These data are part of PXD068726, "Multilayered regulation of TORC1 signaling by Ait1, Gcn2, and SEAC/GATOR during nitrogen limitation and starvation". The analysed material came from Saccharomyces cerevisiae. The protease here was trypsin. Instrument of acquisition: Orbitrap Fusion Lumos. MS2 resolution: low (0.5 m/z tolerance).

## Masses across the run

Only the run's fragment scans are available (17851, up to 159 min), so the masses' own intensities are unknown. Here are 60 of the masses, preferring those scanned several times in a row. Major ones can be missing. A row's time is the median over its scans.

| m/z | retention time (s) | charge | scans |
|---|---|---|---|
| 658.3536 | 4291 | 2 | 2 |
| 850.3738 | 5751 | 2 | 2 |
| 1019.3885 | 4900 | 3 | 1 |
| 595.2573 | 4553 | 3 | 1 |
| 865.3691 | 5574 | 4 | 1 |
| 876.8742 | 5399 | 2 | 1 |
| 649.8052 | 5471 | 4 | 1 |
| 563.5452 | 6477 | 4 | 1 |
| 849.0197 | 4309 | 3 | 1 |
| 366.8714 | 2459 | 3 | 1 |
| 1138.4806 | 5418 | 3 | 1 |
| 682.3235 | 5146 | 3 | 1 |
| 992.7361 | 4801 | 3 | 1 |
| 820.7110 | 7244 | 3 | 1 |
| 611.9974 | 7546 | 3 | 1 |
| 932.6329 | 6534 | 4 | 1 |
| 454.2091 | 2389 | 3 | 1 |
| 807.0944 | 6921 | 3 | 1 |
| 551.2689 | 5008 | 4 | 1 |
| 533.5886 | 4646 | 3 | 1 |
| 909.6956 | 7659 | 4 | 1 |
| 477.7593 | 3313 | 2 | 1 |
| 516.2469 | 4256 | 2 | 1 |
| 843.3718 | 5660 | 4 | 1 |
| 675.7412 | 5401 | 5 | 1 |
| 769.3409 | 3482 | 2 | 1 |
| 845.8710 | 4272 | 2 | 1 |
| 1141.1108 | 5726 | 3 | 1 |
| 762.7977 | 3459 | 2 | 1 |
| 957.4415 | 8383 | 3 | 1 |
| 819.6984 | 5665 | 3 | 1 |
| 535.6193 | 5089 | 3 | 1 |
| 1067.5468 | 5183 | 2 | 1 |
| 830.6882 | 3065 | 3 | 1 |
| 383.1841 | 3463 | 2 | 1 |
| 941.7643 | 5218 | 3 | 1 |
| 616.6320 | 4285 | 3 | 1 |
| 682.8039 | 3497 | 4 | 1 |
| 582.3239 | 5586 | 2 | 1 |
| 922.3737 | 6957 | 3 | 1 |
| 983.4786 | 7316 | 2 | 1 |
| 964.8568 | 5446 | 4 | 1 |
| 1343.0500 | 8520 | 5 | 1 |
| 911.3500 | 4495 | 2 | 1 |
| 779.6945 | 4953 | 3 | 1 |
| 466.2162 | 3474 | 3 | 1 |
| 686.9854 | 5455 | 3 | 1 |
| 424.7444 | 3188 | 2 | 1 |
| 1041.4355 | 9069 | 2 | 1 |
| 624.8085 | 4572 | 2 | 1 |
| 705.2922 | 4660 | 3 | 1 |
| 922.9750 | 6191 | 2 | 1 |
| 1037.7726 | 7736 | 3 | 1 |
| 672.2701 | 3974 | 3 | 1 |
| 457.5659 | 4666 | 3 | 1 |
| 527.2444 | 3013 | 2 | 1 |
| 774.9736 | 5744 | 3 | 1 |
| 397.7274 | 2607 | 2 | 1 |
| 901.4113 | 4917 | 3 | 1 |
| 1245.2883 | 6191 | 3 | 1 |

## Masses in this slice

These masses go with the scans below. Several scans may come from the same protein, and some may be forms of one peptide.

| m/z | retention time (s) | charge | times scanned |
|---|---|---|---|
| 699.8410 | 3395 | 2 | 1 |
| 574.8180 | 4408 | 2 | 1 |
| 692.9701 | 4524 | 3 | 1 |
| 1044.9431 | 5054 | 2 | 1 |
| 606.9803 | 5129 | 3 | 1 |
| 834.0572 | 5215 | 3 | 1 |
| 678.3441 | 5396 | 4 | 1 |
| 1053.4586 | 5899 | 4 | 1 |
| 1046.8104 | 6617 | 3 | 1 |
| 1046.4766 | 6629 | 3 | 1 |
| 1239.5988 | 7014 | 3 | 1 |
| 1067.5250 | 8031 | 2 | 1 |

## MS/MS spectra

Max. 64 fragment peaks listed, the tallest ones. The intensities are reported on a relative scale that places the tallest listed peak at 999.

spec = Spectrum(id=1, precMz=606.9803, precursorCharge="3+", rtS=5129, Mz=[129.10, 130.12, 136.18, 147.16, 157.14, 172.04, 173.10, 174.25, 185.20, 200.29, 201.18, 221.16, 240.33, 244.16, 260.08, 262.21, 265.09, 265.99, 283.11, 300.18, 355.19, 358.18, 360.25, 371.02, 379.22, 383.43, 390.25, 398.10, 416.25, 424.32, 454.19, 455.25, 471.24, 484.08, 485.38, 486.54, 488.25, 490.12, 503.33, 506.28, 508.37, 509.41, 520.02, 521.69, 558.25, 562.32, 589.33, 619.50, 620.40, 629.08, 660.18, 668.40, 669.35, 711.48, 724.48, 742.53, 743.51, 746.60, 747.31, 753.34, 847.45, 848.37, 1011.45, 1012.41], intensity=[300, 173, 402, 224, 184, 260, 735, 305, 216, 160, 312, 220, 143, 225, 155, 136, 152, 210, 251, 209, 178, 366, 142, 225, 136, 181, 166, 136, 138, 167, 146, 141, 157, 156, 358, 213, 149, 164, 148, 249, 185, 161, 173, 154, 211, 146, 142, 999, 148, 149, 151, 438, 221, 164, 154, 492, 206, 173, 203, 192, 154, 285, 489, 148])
Fragment ions: y6 (742.53), y11^2 (668.40), y9^3 (358.18), y4 (485.38), y1-H2O (129.10), b2 (172.04), b3-NH3 (283.11), y1 (147.16), b3 (300.18), y6 13C (743.51), y13-H3PO4^2 (711.48), y6-H2O (724.48)
Rank 1: NGQAIPS[Phospho]SLERTPQLK 90%; else NGQAIPSS[Phospho]LERTPQLK 5%
Localization is not certain.
Protein: Topoisomerase I-interacting factor (TOF2, A6ZZX5)

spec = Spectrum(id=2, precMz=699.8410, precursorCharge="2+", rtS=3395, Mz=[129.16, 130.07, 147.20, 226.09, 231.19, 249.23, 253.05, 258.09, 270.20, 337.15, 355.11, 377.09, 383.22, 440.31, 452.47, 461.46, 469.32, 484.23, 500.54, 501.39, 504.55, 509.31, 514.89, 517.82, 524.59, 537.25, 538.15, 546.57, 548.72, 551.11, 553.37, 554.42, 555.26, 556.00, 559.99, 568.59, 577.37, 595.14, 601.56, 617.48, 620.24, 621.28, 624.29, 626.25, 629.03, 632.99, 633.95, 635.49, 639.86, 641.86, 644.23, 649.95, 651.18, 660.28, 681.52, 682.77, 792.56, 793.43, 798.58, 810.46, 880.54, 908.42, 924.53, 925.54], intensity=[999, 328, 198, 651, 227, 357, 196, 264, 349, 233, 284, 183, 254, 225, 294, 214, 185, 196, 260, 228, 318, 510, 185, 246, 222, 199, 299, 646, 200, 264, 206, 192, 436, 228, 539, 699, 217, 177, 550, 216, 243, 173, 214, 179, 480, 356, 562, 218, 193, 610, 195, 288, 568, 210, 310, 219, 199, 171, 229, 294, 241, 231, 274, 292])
Fragment ions: parent-H3PO4^2 (651.18), y2 (249.23), b2 (270.20), b6-H3PO4 (681.52), b7-H3PO4 (810.46), b8-H3PO4 (924.53), b3 (383.22), y5 (620.24), b7 (908.42), y2-H2O (231.19), b5-H3PO4 (553.37), b2-NH3 (253.05), b4 (484.23), y3 (377.09)
Rank 1: LRITS[Phospho]QENKTE 85%; else LRIT[Phospho]SQENKTE 10%
Localization is not certain.
Protein: Serine/threonine-protein kinase BCK1/SLK1/SSP31 (BCK1, Q01389)

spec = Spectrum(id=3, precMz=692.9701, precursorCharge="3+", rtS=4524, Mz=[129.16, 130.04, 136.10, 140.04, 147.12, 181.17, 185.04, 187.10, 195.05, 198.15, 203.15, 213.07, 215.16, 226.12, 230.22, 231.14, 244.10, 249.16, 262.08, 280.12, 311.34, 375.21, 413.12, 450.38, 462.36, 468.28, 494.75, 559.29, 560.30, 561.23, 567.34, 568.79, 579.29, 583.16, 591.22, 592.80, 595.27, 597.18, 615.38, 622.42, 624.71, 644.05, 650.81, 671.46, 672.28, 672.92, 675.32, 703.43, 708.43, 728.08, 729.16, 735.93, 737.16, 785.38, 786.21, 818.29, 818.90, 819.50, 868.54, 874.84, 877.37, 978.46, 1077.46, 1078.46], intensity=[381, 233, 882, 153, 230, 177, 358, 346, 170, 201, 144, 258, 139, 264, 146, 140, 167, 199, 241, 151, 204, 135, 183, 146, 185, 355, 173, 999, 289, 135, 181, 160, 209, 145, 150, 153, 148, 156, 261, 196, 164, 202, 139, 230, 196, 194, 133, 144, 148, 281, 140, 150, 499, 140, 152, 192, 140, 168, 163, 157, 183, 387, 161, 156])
Fragment ions: y5 (559.29), imm Y (136.10), y13-H3PO4^2 (737.16), y1-H2O (129.16), y5 13C (560.30), y11-H3PO4^2 (615.38), b2-H2O (213.07), y2 (262.08), y1 (147.12), y4 (462.36), b9^2 (567.34), y2-H2O (244.10), y13^2 (786.21), a2 (203.15), y3 (375.21)
Rank 1: ETLYENSES[Phospho]RNDPSLDK 55%; else ETLYENS[Phospho]ESRNDPSLDK 45%
Localization is not certain.
Protein: Rho-type GTPase-activating protein 1 (RGA1, P39083)

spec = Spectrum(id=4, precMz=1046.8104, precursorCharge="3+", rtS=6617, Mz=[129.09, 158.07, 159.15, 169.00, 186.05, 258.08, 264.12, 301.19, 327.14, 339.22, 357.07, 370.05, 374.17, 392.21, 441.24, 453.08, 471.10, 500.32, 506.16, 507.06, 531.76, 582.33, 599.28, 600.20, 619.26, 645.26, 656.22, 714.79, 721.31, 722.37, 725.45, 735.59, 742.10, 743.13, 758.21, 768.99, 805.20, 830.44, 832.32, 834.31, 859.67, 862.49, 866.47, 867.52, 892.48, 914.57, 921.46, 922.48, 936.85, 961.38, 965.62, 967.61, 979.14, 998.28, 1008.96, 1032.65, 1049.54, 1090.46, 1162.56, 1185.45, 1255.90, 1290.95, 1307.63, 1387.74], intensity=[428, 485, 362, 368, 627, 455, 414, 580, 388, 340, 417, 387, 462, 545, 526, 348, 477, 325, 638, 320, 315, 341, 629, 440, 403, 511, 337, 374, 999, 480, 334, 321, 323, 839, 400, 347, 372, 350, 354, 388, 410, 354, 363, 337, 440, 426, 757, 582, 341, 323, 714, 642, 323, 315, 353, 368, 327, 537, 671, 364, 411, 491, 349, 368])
Fragment ions: y7 (721.31), y14^2 (743.13), y9 (921.46), y11 (1162.56), y5 (506.16), b2 (186.05), b3 (301.19), y4 (392.21), a2 (158.07), y7 13C (722.37), y1-H2O (129.09), y8 (834.31), y13 (1387.74), y10 (1049.54)
Rank 1: NADS[Phospho]APC[Carbamidomethyl]VNQLNSDSPPQLQSLSQNGTSK at M+1 45%; else NADSAPC[Carbamidomethyl]VNQLNSDS[Phospho]PPQLQSLSQNGTSK at M+1 40%; else NADSAPC[Carbamidomethyl]VNQLNS[Phospho]DSPPQLQSLSQNGTSK at M+1 10%
Localization is not certain.
Protein: Protein PAM1 (PAM1, P37304)

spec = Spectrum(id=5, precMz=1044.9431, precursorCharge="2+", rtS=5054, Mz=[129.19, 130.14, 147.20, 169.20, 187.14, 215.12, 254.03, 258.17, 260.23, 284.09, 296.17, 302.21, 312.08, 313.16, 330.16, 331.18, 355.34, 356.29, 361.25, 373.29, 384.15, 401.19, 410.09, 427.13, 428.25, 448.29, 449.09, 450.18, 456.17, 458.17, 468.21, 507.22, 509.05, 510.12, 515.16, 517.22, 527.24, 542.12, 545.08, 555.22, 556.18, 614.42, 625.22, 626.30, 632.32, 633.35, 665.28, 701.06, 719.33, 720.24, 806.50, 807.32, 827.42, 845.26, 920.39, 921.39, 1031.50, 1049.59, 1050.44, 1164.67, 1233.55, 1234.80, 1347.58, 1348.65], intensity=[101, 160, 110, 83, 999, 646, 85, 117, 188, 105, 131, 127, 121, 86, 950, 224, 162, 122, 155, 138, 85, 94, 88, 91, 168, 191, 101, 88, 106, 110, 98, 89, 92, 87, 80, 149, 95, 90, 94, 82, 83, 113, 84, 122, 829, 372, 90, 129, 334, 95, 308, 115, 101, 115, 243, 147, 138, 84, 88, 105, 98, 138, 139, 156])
Fragment ions: a2 (187.14), b3 (330.16), y6 (632.32), b2 (215.12), y6 13C (633.35), y7 (719.33), y8 (806.50), y9 (920.39), y4 (448.29), y2 (260.23), y1-NH3 (130.14), y3 (361.25), y9 13C (921.39), y13-H3PO4 (1347.58), y10-H2O (1031.50), a3 (302.21), b7-H2O (626.30), b3-H2O (312.08), y8 13C (807.32), y1 (147.20), y11 (1164.67), y1-H2O (129.19), b9-H3PO4 (827.42), y12-H3PO4 (1233.55), y7 13C (720.24), a4 (401.19), y10 (1049.59), b6-H2O (555.22)
Rank 1: DVDVSGANS[Phospho]DENSSPSSTIK 95%
Protein: Centromere DNA-binding protein complex CBF3 subunit C (CTF13, P35203)

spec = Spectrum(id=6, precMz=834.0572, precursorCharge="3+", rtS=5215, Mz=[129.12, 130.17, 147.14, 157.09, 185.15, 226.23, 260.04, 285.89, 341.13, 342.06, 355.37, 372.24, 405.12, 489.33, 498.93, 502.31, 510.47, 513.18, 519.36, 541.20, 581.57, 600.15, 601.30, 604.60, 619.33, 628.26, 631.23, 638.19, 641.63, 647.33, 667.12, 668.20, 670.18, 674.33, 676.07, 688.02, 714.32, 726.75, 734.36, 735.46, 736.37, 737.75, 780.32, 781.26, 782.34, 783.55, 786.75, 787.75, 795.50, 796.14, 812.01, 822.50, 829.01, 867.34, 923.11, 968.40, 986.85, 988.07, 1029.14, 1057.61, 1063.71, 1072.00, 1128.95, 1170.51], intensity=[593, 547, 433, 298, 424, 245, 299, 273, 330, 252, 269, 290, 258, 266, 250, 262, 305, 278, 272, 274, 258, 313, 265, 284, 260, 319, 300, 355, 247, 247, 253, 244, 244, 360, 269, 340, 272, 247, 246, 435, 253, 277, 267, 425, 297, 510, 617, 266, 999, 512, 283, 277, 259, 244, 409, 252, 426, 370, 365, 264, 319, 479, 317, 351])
Fragment ions: b14^2 (786.75), a1 or y1-H2O (129.12), b19-H3PO4^2 (1072.00), y1 (147.14), b17^2 (986.85), y6-H3PO4 or y12-H3PO4^2 (674.33), b10 (1170.51), b20-H3PO4^2 or y9 (1128.95), y2 or b4^2 (260.04), b3 (372.24), y15-H3PO4^2 (812.01), b4 (519.36), b6 (780.32), b4-NH3 (502.31), b8 (968.40), b13-H2O^2 (734.36), b7 (867.34)
Rank 1: RQSFFNSTSDTTLSRDETS[Phospho]LK 65%; else RQSFFNSTSDTTLSRDET[Phospho]SLK 20%; else RQSFFNSTSDT[Phospho]TLSRDETSLK 5%; else RQSFFNSTSDTT[Phospho]LSRDETSLK 5%
Localization is not certain.
Protein: Protein PAM1 (PAM1, P37304)

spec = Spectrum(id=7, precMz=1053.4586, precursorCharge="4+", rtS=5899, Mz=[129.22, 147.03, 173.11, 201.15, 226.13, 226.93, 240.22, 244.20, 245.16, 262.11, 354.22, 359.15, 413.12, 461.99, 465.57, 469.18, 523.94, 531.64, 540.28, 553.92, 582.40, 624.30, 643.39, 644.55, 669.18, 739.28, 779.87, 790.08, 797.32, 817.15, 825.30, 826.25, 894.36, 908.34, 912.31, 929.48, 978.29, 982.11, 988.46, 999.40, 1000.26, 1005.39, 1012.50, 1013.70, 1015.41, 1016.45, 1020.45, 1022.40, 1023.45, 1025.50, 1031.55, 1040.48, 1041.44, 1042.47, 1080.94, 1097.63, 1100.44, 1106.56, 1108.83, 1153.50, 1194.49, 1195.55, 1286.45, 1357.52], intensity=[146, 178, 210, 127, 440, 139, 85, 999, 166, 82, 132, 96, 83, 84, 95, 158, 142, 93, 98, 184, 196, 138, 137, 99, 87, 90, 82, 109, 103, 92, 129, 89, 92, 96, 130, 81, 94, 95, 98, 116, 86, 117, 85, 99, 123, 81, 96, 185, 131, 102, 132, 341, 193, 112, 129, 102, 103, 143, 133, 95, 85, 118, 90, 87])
Fragment ions: y2 (244.20), y2-H2O or b2-H2O (226.13), b9 (1040.48), b9 13C (1041.44), y1 (147.03), y1-H2O (129.22), b3-H2O (354.22), y9 (1031.55), b8 (912.31), y18^2 (1080.94), b7 (825.30), y20^3 or a7 (797.32), y3 (359.15), b8-H2O (894.36), y10 (1194.49), a9 (1012.50), b7^2 (413.12)
Rank 1: NEQSTHQSQPQQDAQDDLVLEDDEHEYDVDDIDDPK 90%
Protein: Enhancer of mRNA-decapping protein 3 (EDC3, P39998)

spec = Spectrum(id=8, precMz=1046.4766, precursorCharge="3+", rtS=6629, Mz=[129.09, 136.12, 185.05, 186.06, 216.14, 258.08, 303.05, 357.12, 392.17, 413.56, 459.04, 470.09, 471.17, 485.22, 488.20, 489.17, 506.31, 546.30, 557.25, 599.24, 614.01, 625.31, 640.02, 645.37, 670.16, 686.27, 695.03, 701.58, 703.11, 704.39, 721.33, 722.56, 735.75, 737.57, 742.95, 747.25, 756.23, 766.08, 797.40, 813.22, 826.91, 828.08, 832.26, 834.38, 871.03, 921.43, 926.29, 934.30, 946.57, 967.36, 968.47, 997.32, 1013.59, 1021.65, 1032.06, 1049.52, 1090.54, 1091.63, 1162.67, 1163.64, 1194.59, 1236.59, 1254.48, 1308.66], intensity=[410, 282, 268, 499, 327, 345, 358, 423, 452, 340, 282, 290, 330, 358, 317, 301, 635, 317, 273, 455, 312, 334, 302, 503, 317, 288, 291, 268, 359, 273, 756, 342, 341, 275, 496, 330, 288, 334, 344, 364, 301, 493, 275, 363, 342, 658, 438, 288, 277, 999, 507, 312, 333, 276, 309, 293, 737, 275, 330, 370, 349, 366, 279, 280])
Fragment ions: y7 (721.33), y9 (921.43), y5 (506.31), b2 (186.06), y14^2 (742.95), y4 (392.17), y1-H2O (129.09), y8 (834.38), parent-H3PO4^3 (1013.59), y11 (1162.67), y10 (1049.52), b13^2 (686.27), b5 (459.04), y7-NH3 (704.39)
Rank 1: NADSAPC[Carbamidomethyl]VNQLNSDS[Phospho]PPQLQSLSQNGTSK 70%; else NADSAPC[Carbamidomethyl]VNQLNS[Phospho]DSPPQLQSLSQNGTSK 15%; else NADS[Phospho]APC[Carbamidomethyl]VNQLNSDSPPQLQSLSQNGTSK 5%
Localization is not certain.
Protein: Protein PAM1 (PAM1, P37304)

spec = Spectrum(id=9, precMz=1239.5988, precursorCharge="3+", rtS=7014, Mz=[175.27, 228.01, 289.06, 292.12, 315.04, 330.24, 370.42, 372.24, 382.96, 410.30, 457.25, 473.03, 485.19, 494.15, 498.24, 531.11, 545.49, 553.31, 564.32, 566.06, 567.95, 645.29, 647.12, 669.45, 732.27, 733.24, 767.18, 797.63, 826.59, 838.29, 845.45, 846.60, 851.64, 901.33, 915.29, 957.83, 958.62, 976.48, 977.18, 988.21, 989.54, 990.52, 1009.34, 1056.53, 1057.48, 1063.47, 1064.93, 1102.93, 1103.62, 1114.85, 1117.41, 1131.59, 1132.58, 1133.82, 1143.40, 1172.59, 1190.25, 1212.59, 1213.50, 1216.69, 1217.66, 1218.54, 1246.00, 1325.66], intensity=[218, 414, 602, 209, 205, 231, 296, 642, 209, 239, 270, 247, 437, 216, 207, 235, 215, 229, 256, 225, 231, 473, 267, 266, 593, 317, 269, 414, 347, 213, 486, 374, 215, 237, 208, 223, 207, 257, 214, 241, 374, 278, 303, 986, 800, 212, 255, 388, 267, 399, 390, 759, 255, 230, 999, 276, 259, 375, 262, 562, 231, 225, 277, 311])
Fragment ions: y9 (1056.53), y9 13C (1057.48), b10 (1131.59), b3 (372.24), y2 (289.06), y6 (732.27), y7 (845.45), y5 (645.29), b4 (485.19), y11-H3PO4 (1212.59), y6 13C (733.24), y12-H3PO4 (1325.66), a4 (457.25), b20^2 or a10 (1103.62), b6 (669.45), y11-H3PO4 13C (1213.50), b5-H2O (564.32), b10 13C (1132.58), b18-H2O^2 (988.21), y4 (531.11), y1 (175.27), b15^2 (851.64)
Rank 1: TNRIPSANYNISNQQSGFVNSISS[Phospho]PNLSNLENR at M+1 65%; else TNRIPSANYNISNQQSGFVNSIS[Phospho]SPNLSNLENR at M+1 20%; else TNRIPSANYNISNQQSGFVNS[Phospho]ISSPNLSNLENR at M+1 5%
Localization is not certain.
Protein: Protein PAM1 (PAM1, P37304)

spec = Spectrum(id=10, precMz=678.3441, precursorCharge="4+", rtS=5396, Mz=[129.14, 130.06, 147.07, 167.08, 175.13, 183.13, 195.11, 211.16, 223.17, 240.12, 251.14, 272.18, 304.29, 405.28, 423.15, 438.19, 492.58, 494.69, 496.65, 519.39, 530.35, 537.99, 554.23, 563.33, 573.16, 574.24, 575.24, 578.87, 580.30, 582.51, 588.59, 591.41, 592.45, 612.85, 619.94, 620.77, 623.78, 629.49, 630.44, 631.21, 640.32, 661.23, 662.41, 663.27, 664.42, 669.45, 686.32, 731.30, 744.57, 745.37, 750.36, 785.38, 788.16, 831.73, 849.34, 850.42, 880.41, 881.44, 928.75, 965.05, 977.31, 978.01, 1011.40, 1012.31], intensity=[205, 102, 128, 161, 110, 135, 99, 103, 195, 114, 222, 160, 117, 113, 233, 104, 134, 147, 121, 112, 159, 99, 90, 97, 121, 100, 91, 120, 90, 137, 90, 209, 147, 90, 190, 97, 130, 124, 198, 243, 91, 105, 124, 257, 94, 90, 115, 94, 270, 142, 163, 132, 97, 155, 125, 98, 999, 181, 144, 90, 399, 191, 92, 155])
Fragment ions: y16^2 (880.41), y13^2 (744.57), b4 (423.15), b2 (251.14), b6 (591.41), a2 (223.17), y7-H2O (750.36), y2 (272.18), y15^2 (831.73), y18^2 (1012.31), y17^2 (928.75), y5 (582.51), b4-H2O (405.28), y1 (175.13), b12-H3PO4^2 or a6 (563.33), y14^2 (788.16)
Rank 1: HIATPAPS[Phospho]PPSSPQLMHLGEGPRPR 98%
Protein: Factor arrest protein 11 (FAR11, P53917)

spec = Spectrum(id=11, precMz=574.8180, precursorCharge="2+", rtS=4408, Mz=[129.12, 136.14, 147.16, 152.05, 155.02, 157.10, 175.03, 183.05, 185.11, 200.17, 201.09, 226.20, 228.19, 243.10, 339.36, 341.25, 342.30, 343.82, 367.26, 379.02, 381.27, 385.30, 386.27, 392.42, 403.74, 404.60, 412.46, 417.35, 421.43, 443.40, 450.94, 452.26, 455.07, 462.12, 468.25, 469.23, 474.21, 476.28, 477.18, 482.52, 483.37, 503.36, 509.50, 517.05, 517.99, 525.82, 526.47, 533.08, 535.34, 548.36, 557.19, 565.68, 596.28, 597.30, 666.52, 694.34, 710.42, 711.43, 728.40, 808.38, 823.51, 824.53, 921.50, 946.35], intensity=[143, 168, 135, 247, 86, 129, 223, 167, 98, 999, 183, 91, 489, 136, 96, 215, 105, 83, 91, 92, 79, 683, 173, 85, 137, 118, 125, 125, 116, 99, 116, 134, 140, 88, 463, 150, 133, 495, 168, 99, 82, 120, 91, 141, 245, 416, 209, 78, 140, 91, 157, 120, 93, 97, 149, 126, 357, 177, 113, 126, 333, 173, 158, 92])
Fragment ions: a2 (200.17), y3 (385.30), b2 (228.19), y4-H3PO4 (468.25), parent-H3PO4^2 (525.82), y6-H3PO4 (710.42), y7-H3PO4 (823.51), y8^2 (517.99), y1 (175.03), b3 (341.25), y6-H3PO4 13C (711.43), y3 13C (386.27), y7-H3PO4 13C (824.53), y7 (921.50), y4-H3PO4 13C (469.23), b6-H3PO4 (666.52), y1-H2O (157.10), y5 (694.34), y6 (808.38), y3-H2O (367.26)
Rank 1: NLLNKT[Phospho]PLR 99%
Protein: Rho-type GTPase-activating protein 1 (RGA1, P39083)

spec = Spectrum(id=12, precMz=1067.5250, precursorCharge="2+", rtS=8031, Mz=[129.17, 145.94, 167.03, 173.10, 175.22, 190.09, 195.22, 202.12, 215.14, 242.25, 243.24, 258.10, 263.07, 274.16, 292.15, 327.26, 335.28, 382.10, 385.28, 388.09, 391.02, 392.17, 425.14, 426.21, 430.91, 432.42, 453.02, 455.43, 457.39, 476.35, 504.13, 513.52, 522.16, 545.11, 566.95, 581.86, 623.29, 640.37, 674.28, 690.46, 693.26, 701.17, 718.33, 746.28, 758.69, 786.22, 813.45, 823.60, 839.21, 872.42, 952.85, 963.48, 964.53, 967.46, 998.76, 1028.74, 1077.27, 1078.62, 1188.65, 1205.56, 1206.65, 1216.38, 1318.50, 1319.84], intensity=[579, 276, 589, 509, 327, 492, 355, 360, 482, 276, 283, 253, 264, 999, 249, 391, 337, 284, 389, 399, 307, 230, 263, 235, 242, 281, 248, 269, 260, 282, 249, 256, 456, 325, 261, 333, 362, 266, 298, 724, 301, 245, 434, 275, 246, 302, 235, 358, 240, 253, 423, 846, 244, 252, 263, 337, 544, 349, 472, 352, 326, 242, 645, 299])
Fragment ions: y2 (274.16), y8 (963.48), y11 (1318.50), y9 (1077.27), a2 (215.14), b5-H3PO4 (522.16), b7-H3PO4 (718.33), y5 (623.29), y10 (1205.56), y1 (175.22), y10 13C (1206.65), b2 (243.24), y4 (476.35), b4-H3PO4 (425.14), y8 13C (964.53)
Rank 1: LEIS[Phospho]PPVLQNPNEFSDVR 99%
Protein: Rho-type GTPase-activating protein 1 (RGA1, P39083)

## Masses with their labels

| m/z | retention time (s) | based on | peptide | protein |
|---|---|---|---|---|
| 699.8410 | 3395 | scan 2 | LRITS[Phospho]QENKTE (site uncertain) | BCK1 |
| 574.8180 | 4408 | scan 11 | NLLNKT[Phospho]PLR | RGA1 |
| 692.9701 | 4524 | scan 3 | ETLYENSES[Phospho]RNDPSLDK (site uncertain) | RGA1 |
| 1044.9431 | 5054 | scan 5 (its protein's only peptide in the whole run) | DVDVSGANS[Phospho]DENSSPSSTIK | CTF13 (rests on one peptide) |
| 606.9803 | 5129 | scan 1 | NGQAIPS[Phospho]SLERTPQLK (site uncertain) | TOF2 |
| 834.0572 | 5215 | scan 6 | RQSFFNSTSDTTLSRDETS[Phospho]LK (site uncertain) | PAM1 |
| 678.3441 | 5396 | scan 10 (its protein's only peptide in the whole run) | HIATPAPS[Phospho]PPSSPQLMHLGEGPRPR | FAR11 (rests on one peptide) |
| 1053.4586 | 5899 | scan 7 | NEQSTHQSQPQQDAQDDLVLEDDEHEYDVDDIDDPK | EDC3 |
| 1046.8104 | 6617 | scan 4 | NADS[Phospho]APC[Carbamidomethyl]VNQLNSDSPPQLQSLSQNGTSK at M+1 (site uncertain) | PAM1 |
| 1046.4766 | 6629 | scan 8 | NADSAPC[Carbamidomethyl]VNQLNSDS[Phospho]PPQLQSLSQNGTSK (site uncertain) | PAM1 |
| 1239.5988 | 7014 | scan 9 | TNRIPSANYNISNQQSGFVNSISS[Phospho]PNLSNLENR at M+1 (site uncertain) | PAM1 |
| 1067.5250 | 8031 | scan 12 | LEIS[Phospho]PPVLQNPNEFSDVR | RGA1 |

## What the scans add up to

- Scans 3, 11 and 12: 3 peptides of Rho-type GTPase-activating protein 1 (RGA1, P39083). These scans cover residues 273-281, 587-603 and 746-763 of its 1007 residues.
- Scans 4, 6, 8 and 9: 3 peptides of Protein PAM1 (PAM1, P37304). These scans cover residues 469-489, 689-721 and 729-757 of its 830 residues.